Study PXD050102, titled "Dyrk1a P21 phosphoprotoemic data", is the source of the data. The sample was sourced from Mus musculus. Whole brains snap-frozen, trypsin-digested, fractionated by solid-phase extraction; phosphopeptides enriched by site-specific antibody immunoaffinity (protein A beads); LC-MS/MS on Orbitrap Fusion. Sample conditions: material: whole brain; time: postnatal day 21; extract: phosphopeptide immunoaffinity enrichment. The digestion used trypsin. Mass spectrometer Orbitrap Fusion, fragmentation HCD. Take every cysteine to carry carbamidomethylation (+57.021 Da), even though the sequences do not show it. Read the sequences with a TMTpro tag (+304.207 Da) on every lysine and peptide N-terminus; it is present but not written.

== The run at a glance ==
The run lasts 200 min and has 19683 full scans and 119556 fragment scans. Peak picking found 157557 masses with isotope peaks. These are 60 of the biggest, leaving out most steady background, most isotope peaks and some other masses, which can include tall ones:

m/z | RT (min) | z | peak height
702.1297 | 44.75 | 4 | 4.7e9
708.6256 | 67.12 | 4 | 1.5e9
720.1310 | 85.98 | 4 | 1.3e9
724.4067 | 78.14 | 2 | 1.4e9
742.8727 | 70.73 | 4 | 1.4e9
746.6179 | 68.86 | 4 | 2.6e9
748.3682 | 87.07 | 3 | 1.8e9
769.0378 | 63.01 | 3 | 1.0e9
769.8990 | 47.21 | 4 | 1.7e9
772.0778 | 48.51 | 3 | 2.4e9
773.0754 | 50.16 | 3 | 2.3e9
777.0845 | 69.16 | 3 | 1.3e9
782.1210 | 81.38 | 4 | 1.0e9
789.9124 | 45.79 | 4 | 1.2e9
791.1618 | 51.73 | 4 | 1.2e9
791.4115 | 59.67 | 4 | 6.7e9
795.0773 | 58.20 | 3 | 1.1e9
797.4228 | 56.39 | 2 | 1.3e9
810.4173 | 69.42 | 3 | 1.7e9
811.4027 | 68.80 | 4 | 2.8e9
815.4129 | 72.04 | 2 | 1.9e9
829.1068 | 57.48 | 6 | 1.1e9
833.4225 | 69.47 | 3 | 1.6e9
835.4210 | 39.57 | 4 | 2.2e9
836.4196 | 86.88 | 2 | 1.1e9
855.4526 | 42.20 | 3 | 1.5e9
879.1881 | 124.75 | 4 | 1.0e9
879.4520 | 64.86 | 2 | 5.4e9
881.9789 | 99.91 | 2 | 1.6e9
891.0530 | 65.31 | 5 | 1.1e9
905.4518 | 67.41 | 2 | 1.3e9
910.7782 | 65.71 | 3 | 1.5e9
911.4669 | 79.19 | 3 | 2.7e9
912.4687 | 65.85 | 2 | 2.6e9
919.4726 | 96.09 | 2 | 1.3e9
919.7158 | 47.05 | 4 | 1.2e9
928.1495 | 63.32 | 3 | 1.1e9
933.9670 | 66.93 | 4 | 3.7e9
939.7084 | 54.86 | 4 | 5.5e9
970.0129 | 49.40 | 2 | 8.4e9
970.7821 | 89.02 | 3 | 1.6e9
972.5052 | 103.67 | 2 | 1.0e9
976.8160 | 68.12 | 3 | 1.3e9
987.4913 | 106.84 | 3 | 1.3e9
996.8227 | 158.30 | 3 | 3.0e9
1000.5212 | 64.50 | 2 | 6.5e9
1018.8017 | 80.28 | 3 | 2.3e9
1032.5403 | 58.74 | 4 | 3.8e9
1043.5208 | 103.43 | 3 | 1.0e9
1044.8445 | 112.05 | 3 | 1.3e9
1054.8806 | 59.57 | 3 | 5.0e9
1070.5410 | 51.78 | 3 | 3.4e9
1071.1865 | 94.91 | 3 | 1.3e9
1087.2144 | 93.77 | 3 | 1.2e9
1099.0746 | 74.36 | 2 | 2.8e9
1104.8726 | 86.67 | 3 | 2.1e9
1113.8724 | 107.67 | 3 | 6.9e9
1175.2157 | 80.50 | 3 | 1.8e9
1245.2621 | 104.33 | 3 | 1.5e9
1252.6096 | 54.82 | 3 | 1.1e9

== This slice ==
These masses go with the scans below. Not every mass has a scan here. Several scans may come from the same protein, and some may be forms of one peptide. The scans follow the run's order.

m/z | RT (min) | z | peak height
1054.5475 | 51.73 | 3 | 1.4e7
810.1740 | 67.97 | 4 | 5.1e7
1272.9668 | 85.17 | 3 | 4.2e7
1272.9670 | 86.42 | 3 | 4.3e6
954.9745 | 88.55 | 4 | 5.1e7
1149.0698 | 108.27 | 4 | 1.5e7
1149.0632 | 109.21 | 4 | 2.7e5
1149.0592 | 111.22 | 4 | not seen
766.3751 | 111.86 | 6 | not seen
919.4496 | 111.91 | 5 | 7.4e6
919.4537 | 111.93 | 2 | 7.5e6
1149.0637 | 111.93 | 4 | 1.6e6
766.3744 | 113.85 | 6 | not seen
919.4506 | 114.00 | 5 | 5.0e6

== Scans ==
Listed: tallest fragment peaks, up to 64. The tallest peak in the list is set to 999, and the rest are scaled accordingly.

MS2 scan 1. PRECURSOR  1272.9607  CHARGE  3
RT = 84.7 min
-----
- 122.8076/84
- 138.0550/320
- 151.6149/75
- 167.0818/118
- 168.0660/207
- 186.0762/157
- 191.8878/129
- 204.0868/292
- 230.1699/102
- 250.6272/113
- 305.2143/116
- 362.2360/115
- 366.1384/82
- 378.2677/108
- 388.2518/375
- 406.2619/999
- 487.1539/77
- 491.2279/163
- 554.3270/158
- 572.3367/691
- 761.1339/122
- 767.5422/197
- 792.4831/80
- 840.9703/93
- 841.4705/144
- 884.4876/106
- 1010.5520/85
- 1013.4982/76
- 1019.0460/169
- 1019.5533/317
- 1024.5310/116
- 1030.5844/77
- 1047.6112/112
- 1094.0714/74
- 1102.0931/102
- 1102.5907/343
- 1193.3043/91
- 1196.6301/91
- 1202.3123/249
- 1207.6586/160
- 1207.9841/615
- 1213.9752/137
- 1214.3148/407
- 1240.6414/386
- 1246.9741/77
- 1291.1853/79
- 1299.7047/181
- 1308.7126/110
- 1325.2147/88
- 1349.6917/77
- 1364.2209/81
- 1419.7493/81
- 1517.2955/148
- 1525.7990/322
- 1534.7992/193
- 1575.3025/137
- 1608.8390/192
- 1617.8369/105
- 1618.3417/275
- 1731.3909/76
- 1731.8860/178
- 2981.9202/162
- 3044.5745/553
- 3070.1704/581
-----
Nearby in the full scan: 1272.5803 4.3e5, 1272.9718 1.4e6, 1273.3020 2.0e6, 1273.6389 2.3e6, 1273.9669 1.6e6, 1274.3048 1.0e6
Ions assigned: 305.21 -> whole tag; 378.27 -> a1; 406.26 -> b1; 572.34 -> b3-H3PO4; 792.48 -> y7; 840.97 -> y16²⁺; 841.47 -> y16²⁺ M+1; 884.49 -> y17²⁺; 1010.55 -> y20-NH3²⁺; 1019.05 -> y20²⁺; 1019.55 -> y20²⁺ M+1; 1024.53 -> b7-H3PO4; 1030.58 -> y10-NH3; 1047.61 -> y10; 1102.09 -> y22-H3PO4²⁺
ID: TPS[Phospho]PPEEPSPLPS[Phospho]PTASPNHTLAPASPAPVRPR
Est. probability: 0.75
Other candidates: TPS[Phospho]PPEEPS[Phospho]PLPSPTASPNHTLAPASPAPVRPR - 0.10
The fragments leave the site open.
Protein: Amphiphysin (Amph, Q7TQF7)

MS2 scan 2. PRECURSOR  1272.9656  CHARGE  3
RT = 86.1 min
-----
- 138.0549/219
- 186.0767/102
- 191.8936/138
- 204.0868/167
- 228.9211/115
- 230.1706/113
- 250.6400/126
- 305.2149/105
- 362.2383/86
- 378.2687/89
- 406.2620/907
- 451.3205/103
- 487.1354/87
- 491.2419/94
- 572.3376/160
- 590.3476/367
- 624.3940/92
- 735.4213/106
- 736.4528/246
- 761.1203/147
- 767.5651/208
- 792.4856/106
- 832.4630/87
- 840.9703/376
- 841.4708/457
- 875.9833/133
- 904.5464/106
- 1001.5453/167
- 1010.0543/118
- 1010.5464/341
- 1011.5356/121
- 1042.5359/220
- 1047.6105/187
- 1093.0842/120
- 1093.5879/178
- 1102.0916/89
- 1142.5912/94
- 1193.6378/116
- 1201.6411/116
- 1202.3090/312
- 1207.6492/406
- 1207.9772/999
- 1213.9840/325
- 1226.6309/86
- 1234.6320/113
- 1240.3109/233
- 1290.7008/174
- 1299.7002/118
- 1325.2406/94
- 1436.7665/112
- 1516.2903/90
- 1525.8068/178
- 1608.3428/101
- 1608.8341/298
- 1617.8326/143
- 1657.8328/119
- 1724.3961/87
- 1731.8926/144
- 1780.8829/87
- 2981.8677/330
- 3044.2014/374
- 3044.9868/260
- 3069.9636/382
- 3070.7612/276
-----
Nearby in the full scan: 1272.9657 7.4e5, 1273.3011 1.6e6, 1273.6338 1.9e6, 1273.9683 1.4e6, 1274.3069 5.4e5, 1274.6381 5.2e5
Ions assigned: 305.21 -> whole tag; 378.27 -> a1; 406.26 -> b1; 572.34 -> b3-H2O; 590.35 -> b3; 624.39 -> y5; 735.42 -> y14²⁺; 792.49 -> y7; 832.46 -> y16-NH3²⁺; 840.97 -> y16²⁺; 841.47 -> y16²⁺ M+1; 1010.05 -> y20-H3PO4²⁺; 1042.54 -> b7; 1047.61 -> y10; 1226.63 -> b9; 1240.31 -> parent-H3PO4³⁺; 1436.77 -> b11
ID: TPSPPEEPSPLPS[Phospho]PTAS[Phospho]PNHTLAPASPAPVRPR
Est. probability: 0.80
Other candidates: TPSPPEEPSPLPS[Phospho]PT[Phospho]ASPNHTLAPASPAPVRPR - 0.05
The fragments leave the site open.
Protein: Amphiphysin (Amph, Q7TQF7)

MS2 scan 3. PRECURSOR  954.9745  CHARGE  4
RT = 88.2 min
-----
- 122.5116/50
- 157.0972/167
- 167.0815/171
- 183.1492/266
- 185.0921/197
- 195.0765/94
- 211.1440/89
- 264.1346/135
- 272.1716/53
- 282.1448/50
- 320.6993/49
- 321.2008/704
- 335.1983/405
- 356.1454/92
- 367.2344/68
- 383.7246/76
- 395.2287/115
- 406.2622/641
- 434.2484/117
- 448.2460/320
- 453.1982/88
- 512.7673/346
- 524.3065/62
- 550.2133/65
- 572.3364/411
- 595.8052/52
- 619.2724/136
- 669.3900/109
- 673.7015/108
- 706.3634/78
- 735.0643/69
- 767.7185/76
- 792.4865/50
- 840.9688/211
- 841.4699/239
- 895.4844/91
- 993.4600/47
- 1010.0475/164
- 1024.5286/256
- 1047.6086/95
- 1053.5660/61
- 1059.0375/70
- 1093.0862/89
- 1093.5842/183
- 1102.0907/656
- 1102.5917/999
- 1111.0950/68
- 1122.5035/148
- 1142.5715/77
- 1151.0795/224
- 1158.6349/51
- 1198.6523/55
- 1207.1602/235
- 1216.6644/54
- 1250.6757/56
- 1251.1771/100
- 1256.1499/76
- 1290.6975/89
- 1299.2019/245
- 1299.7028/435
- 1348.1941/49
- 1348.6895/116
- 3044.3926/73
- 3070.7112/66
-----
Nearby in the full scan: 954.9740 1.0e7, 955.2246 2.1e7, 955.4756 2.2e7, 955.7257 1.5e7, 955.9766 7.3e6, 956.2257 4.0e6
Ions assigned: 264.13 -> PSP-H2O internal; 272.17 -> y2; 282.14 -> PSP internal; 356.15 -> PEE internal; 395.23 -> PSPL internal; 406.26 -> b1; 453.20 -> PPEE internal; 524.31 -> y10²⁺; 572.34 -> b3-H3PO4; 669.39 -> b4-H3PO4; 706.36 -> y20³⁺; 767.72 -> y22³⁺; 792.49 -> y7; 840.97 -> y16²⁺; 841.47 -> y16²⁺ M+1; 895.48 -> b6-H3PO4; 993.46 -> b6; 1010.05 -> y20-H3PO4²⁺; 1024.53 -> b7-H3PO4; 1047.61 -> y10; 1053.57 -> y21-H3PO4²⁺; 1059.04 -> y20²⁺; 1102.09 -> y22-H3PO4²⁺; 1102.59 -> y22-H3PO4²⁺ M+1; 1122.50 -> b7; 1142.57 -> y22-NH3²⁺; 1151.08 -> y22²⁺; 1158.63 -> y23-H3PO4²⁺; 1207.16 -> y24-H3PO4²⁺; 1250.68 -> y25-H3PO4²⁺; 1251.18 -> y25-H3PO4²⁺ M+1; 1256.15 -> y24²⁺; 1299.20 -> y26-H3PO4²⁺; 1299.70 -> y26-H3PO4²⁺ M+1; 1348.19 -> y26²⁺; 1348.69 -> y26²⁺ M+1
ID: TPS[Phospho]PPEEPSPLPSPTAS[Phospho]PNHTLAPASPAPVRPR
Est. probability: 0.80
Other candidates: TPS[Phospho]PPEEPSPLPSPT[Phospho]ASPNHTLAPASPAPVRPR - 0.05
The fragments leave the site open.
Protein: Amphiphysin (Amph, Q7TQF7)

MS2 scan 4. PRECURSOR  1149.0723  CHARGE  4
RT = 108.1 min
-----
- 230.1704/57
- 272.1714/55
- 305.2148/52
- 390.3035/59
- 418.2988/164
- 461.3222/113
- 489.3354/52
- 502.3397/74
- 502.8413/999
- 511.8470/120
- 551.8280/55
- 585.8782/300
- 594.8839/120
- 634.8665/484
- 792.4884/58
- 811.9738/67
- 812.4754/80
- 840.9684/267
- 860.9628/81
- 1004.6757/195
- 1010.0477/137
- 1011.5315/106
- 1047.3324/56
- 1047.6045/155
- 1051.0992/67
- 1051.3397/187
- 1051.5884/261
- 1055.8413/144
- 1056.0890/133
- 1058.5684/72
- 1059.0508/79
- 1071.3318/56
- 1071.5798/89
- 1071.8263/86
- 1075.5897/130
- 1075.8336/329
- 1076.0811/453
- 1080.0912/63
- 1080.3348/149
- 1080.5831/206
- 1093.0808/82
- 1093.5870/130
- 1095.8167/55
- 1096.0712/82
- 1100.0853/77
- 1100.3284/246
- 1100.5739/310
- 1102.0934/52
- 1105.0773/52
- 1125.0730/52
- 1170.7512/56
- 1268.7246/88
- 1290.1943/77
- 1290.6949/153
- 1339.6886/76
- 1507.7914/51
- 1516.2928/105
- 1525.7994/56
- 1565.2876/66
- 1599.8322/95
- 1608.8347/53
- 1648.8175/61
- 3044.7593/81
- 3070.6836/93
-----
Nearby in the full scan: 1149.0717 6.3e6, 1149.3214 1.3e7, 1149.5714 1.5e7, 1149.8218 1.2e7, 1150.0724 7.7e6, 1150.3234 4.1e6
Ions assigned: 272.17 -> y2; 305.21 -> whole tag; 390.30 -> a1; 418.30 -> b1; 461.32 -> b3²⁺; 489.34 -> b2; 502.84 -> b4-H3PO4²⁺; 551.83 -> b4²⁺; 634.87 -> b6-H3PO4²⁺; 792.49 -> y7; 840.97 -> y16²⁺; 860.96 -> b10-H3PO4²⁺; 1004.68 -> b4-H3PO4; 1010.05 -> y20-H3PO4²⁺; 1047.60 -> y10; 1102.09 -> y22-H3PO4²⁺; 1268.72 -> b6-H3PO4; 1565.29 -> y30-H3PO4²⁺
ID: IAKT[Phospho]PS[Phospho]PPEEPS[Phospho]PLPSPTAS[Phospho]PNHTLAPASPAPVRPR
Est. probability: 0.45
Other candidates: IAKT[Phospho]PS[Phospho]PPEEPSPLPS[Phospho]PTAS[Phospho]PNHTLAPASPAPVRPR - 0.35
The fragments leave the site open.
Protein: Amphiphysin (Amph, Q7TQF7), if the peptide is right

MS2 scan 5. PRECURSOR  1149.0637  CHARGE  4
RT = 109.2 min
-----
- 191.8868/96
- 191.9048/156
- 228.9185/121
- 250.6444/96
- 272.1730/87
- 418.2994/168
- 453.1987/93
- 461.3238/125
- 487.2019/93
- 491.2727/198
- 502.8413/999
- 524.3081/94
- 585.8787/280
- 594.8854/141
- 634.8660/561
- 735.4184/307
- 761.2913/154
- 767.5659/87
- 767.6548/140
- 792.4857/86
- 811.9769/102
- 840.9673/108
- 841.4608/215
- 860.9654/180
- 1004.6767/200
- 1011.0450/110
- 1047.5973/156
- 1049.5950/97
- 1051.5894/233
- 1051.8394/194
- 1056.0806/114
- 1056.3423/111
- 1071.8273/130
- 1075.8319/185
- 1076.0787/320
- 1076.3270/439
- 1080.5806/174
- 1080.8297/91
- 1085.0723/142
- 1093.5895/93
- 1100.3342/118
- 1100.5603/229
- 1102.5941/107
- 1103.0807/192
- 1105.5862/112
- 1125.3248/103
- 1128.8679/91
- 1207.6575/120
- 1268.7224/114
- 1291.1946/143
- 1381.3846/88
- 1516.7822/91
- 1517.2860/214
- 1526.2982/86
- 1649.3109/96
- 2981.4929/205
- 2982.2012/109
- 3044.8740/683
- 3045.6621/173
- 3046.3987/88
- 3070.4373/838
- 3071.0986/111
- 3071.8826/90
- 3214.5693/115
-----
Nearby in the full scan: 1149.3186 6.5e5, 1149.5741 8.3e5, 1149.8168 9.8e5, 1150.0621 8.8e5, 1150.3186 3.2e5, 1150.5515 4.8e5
Ions assigned: 272.17 -> y2; 418.30 -> b1; 453.20 -> PPEE internal; 461.32 -> b3²⁺; 502.84 -> b4-H3PO4²⁺; 524.31 -> y10²⁺; 634.87 -> b6-H3PO4²⁺; 735.42 -> y14²⁺; 792.49 -> y7; 840.97 -> y16²⁺; 860.97 -> b10-H3PO4²⁺; 1004.68 -> b4-H3PO4; 1047.60 -> y10; 1268.72 -> b6-H3PO4
ID: IAKT[Phospho]PS[Phospho]PPEEPSPLPS[Phospho]PTAS[Phospho]PNHTLAPASPAPVRPR
Est. probability: 0.30
Other candidates: IAKT[Phospho]PS[Phospho]PPEEPS[Phospho]PLPSPTAS[Phospho]PNHTLAPASPAPVRPR - 0.25; IAKT[Phospho]PS[Phospho]PPEEPS[Phospho]PLPS[Phospho]PTASPNHTLAPASPAPVRPR - 0.20
The fragments leave the site open.
Protein: Amphiphysin (Amph, Q7TQF7), if the peptide is right

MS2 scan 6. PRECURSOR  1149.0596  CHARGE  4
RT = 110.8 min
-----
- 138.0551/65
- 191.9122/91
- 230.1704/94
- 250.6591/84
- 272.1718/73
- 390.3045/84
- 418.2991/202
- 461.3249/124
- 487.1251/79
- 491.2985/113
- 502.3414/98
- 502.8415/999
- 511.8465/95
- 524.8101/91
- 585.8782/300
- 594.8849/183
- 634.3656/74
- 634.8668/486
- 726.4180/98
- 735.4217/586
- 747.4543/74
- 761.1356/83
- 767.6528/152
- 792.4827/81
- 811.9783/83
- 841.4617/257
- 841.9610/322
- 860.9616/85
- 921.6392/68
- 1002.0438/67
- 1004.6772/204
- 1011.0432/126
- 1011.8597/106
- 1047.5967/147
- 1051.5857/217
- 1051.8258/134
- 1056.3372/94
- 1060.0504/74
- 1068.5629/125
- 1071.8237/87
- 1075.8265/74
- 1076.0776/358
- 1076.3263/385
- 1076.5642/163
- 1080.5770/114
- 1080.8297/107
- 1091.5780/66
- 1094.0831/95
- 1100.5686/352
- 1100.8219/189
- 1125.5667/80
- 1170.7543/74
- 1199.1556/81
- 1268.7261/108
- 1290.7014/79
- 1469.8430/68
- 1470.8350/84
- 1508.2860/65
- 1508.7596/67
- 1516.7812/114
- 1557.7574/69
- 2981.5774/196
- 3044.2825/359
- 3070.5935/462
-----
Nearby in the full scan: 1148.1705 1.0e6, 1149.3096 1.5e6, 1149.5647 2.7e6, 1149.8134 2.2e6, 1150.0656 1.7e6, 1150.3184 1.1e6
Ions assigned: 272.17 -> y2; 390.30 -> a1; 418.30 -> b1; 461.32 -> b3²⁺; 502.84 -> b4-H3PO4²⁺; 634.87 -> b6-H3PO4²⁺; 726.42 -> y14-H2O²⁺; 735.42 -> y14²⁺; 792.48 -> y7; 860.96 -> b10-H3PO4²⁺; 921.64 -> b3; 1004.68 -> b4-H3PO4; 1047.60 -> y10; 1268.73 -> b6-H3PO4; 1469.84 -> y14; 1470.84 -> y14 M+1
ID: IAKT[Phospho]PS[Phospho]PPEEPSPLPS[Phospho]PTAS[Phospho]PNHTLAPASPAPVRPR
Est. probability: 0.25
Other candidates: IAKT[Phospho]PS[Phospho]PPEEPS[Phospho]PLPS[Phospho]PTASPNHTLAPASPAPVRPR - 0.25; IAKT[Phospho]PS[Phospho]PPEEPS[Phospho]PLPSPTAS[Phospho]PNHTLAPASPAPVRPR - 0.20
The fragments leave the site open.
Protein: Amphiphysin (Amph, Q7TQF7), if the peptide is right

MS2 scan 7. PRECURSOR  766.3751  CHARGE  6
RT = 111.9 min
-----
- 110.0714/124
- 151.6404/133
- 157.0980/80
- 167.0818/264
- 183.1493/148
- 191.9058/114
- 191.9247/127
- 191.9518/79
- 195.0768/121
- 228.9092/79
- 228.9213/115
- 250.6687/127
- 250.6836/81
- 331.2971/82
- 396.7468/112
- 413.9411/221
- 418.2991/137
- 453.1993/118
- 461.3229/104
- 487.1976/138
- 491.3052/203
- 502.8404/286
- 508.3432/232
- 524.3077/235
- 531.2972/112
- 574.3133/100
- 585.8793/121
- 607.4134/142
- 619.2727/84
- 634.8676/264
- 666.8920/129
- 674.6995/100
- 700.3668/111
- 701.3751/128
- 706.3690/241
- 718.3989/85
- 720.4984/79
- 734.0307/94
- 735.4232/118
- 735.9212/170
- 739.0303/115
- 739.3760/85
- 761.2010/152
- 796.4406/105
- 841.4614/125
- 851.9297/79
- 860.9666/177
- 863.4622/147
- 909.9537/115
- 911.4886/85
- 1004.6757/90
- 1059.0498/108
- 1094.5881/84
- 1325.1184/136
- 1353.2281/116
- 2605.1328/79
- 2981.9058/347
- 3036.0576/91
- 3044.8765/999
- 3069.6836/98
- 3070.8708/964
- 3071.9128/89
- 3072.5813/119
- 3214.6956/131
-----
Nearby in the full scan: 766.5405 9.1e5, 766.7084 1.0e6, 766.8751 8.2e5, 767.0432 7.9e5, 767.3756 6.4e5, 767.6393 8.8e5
Ions assigned: 110.07 -> H immonium; 396.75 -> y7²⁺; 418.30 -> b1; 453.20 -> PPEE internal; 461.32 -> b3²⁺; 502.84 -> b4-H3PO4²⁺; 524.31 -> y10²⁺; 634.87 -> b6-H3PO4²⁺; 666.89 -> y13²⁺; 706.37 -> y20³⁺; 735.42 -> y14²⁺; 735.92 -> y14²⁺ M+1; 796.44 -> b9-H3PO4²⁺; 860.97 -> b10-H3PO4²⁺; 909.95 -> b10²⁺; 1004.68 -> b4-H3PO4; 1059.05 -> y20²⁺
ID: IAKT[Phospho]PS[Phospho]PPEEPSPLPS[Phospho]PTAS[Phospho]PNHTLAPASPAPVRPR
Est. probability: 0.45
Other candidates: IAKT[Phospho]PS[Phospho]PPEEPS[Phospho]PLPSPTAS[Phospho]PNHTLAPASPAPVRPR - 0.20; IAKT[Phospho]PS[Phospho]PPEEPS[Phospho]PLPS[Phospho]PTASPNHTLAPASPAPVRPR - 0.10; IAKT[Phospho]PS[Phospho]PPEEPSPLPS[Phospho]PT[Phospho]ASPNHTLAPASPAPVRPR - 0.05
The fragments leave the site open.
Protein: Amphiphysin (Amph, Q7TQF7)

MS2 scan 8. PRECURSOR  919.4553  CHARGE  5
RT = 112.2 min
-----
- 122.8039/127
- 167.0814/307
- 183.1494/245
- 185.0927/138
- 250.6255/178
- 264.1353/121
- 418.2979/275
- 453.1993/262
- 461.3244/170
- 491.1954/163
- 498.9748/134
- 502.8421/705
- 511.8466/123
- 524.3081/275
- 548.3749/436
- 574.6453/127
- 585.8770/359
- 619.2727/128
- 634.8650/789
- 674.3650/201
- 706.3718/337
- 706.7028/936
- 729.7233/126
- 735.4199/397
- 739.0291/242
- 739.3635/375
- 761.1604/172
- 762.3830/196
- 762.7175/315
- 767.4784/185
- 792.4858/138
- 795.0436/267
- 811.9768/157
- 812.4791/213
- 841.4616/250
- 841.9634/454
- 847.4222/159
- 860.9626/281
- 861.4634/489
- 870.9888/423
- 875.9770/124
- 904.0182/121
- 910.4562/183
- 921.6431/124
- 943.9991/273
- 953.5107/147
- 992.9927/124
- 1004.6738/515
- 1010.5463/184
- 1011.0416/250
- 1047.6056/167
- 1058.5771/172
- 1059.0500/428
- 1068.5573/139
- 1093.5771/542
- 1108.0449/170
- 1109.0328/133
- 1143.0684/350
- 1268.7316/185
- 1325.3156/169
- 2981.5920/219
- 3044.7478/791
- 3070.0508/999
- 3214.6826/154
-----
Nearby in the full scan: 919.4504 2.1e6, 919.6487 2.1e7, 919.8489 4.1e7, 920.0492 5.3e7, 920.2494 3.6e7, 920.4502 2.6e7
Ions assigned: 418.30 -> b1; 453.20 -> PPEE internal; 461.32 -> b3²⁺; 502.84 -> b4-H3PO4²⁺; 524.31 -> y10²⁺; 634.87 -> b6-H3PO4²⁺; 706.37 -> y20³⁺; 735.42 -> y14²⁺; 792.49 -> y7; 860.96 -> b10-H3PO4²⁺; 861.46 -> b10-H3PO4²⁺ M+1; 921.64 -> b3; 992.99 -> b12-H3PO4²⁺; 1004.67 -> b4-H3PO4; 1047.61 -> y10; 1059.05 -> y20²⁺; 1268.73 -> b6-H3PO4
ID: IAKT[Phospho]PS[Phospho]PPEEPS[Phospho]PLPSPTAS[Phospho]PNHTLAPASPAPVRPR
Est. probability: 0.35
Other candidates: IAKT[Phospho]PS[Phospho]PPEEPS[Phospho]PLPS[Phospho]PTASPNHTLAPASPAPVRPR - 0.25; IAKT[Phospho]PS[Phospho]PPEEPSPLPS[Phospho]PTAS[Phospho]PNHTLAPASPAPVRPR - 0.20
The fragments leave the site open.
Protein: Amphiphysin (Amph, Q7TQF7), if the peptide is right

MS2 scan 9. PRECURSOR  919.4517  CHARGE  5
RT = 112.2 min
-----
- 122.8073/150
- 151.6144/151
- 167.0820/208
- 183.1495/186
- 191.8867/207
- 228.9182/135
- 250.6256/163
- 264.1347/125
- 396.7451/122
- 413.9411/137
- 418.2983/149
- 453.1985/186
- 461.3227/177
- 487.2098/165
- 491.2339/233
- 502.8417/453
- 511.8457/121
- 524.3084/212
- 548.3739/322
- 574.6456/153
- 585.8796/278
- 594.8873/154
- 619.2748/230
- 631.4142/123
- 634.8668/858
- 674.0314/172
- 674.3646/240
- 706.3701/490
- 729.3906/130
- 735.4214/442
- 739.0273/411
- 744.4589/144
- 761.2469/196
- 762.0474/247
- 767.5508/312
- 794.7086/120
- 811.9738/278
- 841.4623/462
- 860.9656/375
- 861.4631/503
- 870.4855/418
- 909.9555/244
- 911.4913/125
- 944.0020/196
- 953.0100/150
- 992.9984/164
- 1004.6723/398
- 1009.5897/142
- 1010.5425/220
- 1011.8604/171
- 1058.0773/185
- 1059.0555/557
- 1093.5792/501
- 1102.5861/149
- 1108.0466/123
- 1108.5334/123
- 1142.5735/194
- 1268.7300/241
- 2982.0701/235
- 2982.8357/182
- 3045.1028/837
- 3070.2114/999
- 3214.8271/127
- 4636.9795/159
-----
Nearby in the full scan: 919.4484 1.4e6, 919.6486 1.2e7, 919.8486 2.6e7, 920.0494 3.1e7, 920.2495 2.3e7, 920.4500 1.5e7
Ions assigned: 396.75 -> y7²⁺; 418.30 -> b1; 453.20 -> PPEE internal; 461.32 -> b3²⁺; 502.84 -> b4-H3PO4²⁺; 524.31 -> y10²⁺; 634.87 -> b6-H3PO4²⁺; 706.37 -> y20³⁺; 735.42 -> y14²⁺; 860.97 -> b10-H3PO4²⁺; 861.46 -> b10-H3PO4²⁺ M+1; 909.96 -> b10²⁺; 953.01 -> b12-H3PO4²⁺; 993.00 -> b12-H2O²⁺; 1004.67 -> b4-H3PO4; 1058.08 -> b14-H3PO4²⁺; 1059.06 -> y20²⁺; 1268.73 -> b6-H3PO4
ID: IAKT[Phospho]PS[Phospho]PPEEPSPLPS[Phospho]PTAS[Phospho]PNHTLAPASPAPVRPR
Est. probability: 0.55
Other candidates: IAKT[Phospho]PS[Phospho]PPEEPS[Phospho]PLPSPTAS[Phospho]PNHTLAPASPAPVRPR - 0.10; IAKT[Phospho]PS[Phospho]PPEEPS[Phospho]PLPS[Phospho]PTASPNHTLAPASPAPVRPR - 0.05; IAKT[Phospho]PS[Phospho]PPEEPSPLPS[Phospho]PT[Phospho]ASPNHTLAPASPAPVRPR - 0.05
The fragments leave the site open.
Protein: Amphiphysin (Amph, Q7TQF7), if the peptide is right

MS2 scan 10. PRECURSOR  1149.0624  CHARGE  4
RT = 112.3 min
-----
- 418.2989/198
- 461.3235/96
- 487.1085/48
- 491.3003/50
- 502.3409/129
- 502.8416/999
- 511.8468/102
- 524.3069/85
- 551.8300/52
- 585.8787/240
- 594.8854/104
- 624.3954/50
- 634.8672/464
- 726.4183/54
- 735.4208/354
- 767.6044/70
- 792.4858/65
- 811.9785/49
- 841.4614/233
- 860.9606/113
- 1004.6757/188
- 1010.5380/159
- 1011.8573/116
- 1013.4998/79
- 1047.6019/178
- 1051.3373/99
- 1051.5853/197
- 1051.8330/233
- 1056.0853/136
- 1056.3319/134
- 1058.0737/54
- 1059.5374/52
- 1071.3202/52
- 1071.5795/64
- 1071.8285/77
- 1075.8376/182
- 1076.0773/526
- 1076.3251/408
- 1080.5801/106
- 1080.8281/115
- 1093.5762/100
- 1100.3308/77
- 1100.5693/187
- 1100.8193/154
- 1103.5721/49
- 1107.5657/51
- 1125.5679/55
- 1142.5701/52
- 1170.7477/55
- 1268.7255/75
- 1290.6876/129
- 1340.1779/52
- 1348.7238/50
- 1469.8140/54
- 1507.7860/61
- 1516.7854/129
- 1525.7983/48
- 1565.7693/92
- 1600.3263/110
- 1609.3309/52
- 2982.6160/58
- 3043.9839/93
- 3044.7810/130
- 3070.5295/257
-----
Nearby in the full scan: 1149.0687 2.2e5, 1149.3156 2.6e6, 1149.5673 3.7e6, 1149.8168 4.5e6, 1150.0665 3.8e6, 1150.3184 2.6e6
Ions assigned: 418.30 -> b1; 461.32 -> b3²⁺; 502.84 -> b4-H3PO4²⁺; 524.31 -> y10²⁺; 551.83 -> b4²⁺; 624.40 -> y5; 634.87 -> b6-H3PO4²⁺; 726.42 -> y14-H2O²⁺; 735.42 -> y14²⁺; 792.49 -> y7; 860.96 -> b10-H3PO4²⁺; 1004.68 -> b4-H3PO4; 1047.60 -> y10; 1058.07 -> b14-H3PO4²⁺; 1268.73 -> b6-H3PO4
ID: IAKT[Phospho]PS[Phospho]PPEEPSPLPS[Phospho]PTAS[Phospho]PNHTLAPASPAPVRPR
Est. probability: 0.30
Other candidates: IAKT[Phospho]PS[Phospho]PPEEPS[Phospho]PLPS[Phospho]PTASPNHTLAPASPAPVRPR - 0.15; IAKT[Phospho]PS[Phospho]PPEEPS[Phospho]PLPSPTAS[Phospho]PNHTLAPASPAPVRPR - 0.15; IAKT[Phospho]PS[Phospho]PPEEPSPLPS[Phospho]PT[Phospho]ASPNHTLAPASPAPVRPR - 0.05
The fragments leave the site open.
Protein: Amphiphysin (Amph, Q7TQF7), if the peptide is right

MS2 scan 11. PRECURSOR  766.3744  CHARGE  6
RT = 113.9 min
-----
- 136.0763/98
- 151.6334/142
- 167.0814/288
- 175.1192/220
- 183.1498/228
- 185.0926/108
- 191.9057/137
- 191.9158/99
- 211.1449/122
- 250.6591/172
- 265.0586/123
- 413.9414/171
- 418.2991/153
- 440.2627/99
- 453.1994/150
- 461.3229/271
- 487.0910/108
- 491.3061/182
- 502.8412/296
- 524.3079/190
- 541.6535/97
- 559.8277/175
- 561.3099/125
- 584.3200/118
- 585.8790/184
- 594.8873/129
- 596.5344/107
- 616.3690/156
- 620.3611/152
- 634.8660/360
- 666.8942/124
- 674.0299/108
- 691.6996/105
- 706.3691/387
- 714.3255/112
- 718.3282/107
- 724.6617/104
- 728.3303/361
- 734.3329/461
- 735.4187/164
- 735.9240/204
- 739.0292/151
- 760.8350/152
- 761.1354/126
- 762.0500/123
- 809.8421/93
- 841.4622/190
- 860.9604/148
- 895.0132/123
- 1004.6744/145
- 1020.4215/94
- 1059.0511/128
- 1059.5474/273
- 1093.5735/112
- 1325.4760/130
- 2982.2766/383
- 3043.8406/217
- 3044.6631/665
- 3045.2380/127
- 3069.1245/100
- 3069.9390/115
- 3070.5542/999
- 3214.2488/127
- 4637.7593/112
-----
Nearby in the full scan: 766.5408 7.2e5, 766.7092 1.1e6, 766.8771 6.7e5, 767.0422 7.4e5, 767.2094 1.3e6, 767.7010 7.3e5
Ions assigned: 175.12 -> y1; 418.30 -> b1; 440.26 -> y8²⁺; 453.20 -> PPEE internal; 461.32 -> b3²⁺; 502.84 -> b4-H3PO4²⁺; 524.31 -> y10²⁺; 559.83 -> y11²⁺; 616.37 -> y12²⁺; 634.87 -> b6-H3PO4²⁺; 666.89 -> y13²⁺; 706.37 -> y20³⁺; 735.42 -> y14²⁺; 735.92 -> y14²⁺ M+1; 860.96 -> b10-H3PO4²⁺; 1004.67 -> b4-H3PO4
ID: IAKT[Phospho]PS[Phospho]PPEEPSPLPS[Phospho]PTAS[Phospho]PNHTLAPASPAPVRPR
Est. probability: 0.40
Other candidates: IAKT[Phospho]PS[Phospho]PPEEPS[Phospho]PLPSPTAS[Phospho]PNHTLAPASPAPVRPR - 0.20; IAKT[Phospho]PS[Phospho]PPEEPS[Phospho]PLPS[Phospho]PTASPNHTLAPASPAPVRPR - 0.15; IAKT[Phospho]PS[Phospho]PPEEPSPLPS[Phospho]PT[Phospho]ASPNHTLAPASPAPVRPR - 0.05
The fragments leave the site open.
Protein: Amphiphysin (Amph, Q7TQF7), if the peptide is right

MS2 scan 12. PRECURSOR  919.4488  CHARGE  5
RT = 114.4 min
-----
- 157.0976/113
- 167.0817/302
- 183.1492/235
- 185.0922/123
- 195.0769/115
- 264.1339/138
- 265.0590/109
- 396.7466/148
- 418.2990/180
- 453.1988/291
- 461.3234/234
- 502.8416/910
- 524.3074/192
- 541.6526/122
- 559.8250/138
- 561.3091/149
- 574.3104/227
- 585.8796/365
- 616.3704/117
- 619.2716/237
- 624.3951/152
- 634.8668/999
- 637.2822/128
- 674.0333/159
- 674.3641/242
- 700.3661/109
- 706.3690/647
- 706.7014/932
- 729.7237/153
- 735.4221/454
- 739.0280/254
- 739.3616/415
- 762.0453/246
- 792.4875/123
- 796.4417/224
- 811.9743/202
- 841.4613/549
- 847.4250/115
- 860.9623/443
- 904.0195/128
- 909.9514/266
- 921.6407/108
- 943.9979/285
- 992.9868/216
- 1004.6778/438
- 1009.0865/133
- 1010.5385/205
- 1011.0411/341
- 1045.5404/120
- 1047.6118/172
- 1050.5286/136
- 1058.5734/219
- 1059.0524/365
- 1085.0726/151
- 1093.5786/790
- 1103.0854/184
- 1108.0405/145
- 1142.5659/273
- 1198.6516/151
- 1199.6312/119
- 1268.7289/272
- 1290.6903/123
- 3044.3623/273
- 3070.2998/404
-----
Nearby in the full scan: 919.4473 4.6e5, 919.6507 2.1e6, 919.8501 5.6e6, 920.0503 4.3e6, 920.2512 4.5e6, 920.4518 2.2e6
Ions assigned: 157.10 -> PS-CO internal; 167.08 -> PS-H2O internal; 185.09 -> PS internal; 265.06 -> PS[Phospho] internal; 396.75 -> y7²⁺; 418.30 -> b1; 453.20 -> PPEE internal; 461.32 -> b3²⁺; 502.84 -> b4-H3PO4²⁺; 524.31 -> y10²⁺; 559.83 -> y11²⁺; 616.37 -> y12²⁺; 624.40 -> y5; 634.87 -> b6-H3PO4²⁺; 637.28 -> PPEEPS internal; 706.37 -> y20³⁺; 706.70 -> y20³⁺ M+1; 735.42 -> y14²⁺; 792.49 -> y7; 796.44 -> b9-H3PO4²⁺; 860.96 -> b10-H3PO4²⁺; 909.95 -> b10²⁺; 921.64 -> b3; 992.99 -> b12-H2O²⁺; 1004.68 -> b4-H3PO4; 1047.61 -> y10; 1050.53 -> b13²⁺; 1268.73 -> b6-H3PO4
ID: IAKT[Phospho]PS[Phospho]PPEEPSPLPS[Phospho]PTAS[Phospho]PNHTLAPASPAPVRPR
Est. probability: 0.30
Other candidates: IAKT[Phospho]PS[Phospho]PPEEPS[Phospho]PLPSPTAS[Phospho]PNHTLAPASPAPVRPR - 0.25; IAKT[Phospho]PS[Phospho]PPEEPS[Phospho]PLPS[Phospho]PTASPNHTLAPASPAPVRPR - 0.20
The fragments leave the site open.
Protein: Amphiphysin (Amph, Q7TQF7), if the peptide is right

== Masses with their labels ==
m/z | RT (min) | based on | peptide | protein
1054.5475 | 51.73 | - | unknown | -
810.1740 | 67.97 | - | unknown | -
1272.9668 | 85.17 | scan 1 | TPS[Phospho]PPEEPSPLPS[Phospho]PTASPNHTLAPASPAPVRPR (site uncertain) | Amph
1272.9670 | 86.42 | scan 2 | TPSPPEEPSPLPS[Phospho]PTAS[Phospho]PNHTLAPASPAPVRPR (site uncertain) | Amph
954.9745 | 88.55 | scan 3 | TPS[Phospho]PPEEPSPLPSPTAS[Phospho]PNHTLAPASPAPVRPR (site uncertain) | Amph
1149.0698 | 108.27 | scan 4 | IAKT[Phospho]PS[Phospho]PPEEPS[Phospho]PLPSPTAS[Phospho]PNHTLAPASPAPVRPR (only a guess) | Amph, if the peptide is right
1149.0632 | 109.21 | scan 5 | IAKT[Phospho]PS[Phospho]PPEEPSPLPS[Phospho]PTAS[Phospho]PNHTLAPASPAPVRPR (only a guess) | Amph, if the peptide is right
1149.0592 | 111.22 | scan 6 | IAKT[Phospho]PS[Phospho]PPEEPSPLPS[Phospho]PTAS[Phospho]PNHTLAPASPAPVRPR (only a guess) | Amph, if the peptide is right
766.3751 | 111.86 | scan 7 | IAKT[Phospho]PS[Phospho]PPEEPSPLPS[Phospho]PTAS[Phospho]PNHTLAPASPAPVRPR (site uncertain) | Amph
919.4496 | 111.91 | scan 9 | IAKT[Phospho]PS[Phospho]PPEEPSPLPS[Phospho]PTAS[Phospho]PNHTLAPASPAPVRPR (uncertain) | Amph, if the peptide is right
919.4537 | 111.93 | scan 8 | IAKT[Phospho]PS[Phospho]PPEEPS[Phospho]PLPSPTAS[Phospho]PNHTLAPASPAPVRPR (only a guess) | Amph, if the peptide is right
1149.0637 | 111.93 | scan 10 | IAKT[Phospho]PS[Phospho]PPEEPSPLPS[Phospho]PTAS[Phospho]PNHTLAPASPAPVRPR (only a guess) | Amph, if the peptide is right
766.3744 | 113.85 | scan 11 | IAKT[Phospho]PS[Phospho]PPEEPSPLPS[Phospho]PTAS[Phospho]PNHTLAPASPAPVRPR (only a guess) | Amph, if the peptide is right
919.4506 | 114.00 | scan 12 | IAKT[Phospho]PS[Phospho]PPEEPSPLPS[Phospho]PTAS[Phospho]PNHTLAPASPAPVRPR (only a guess) | Amph, if the peptide is right

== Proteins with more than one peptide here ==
- Scans 1, 2, 3 and 7: 2 peptides of Amphiphysin (Amph, Q7TQF7). These scans cover residues 257-292 of its 686 residues. Scans 4, 5, 6, 8, 9, 10, 11 and 12 may belong here too.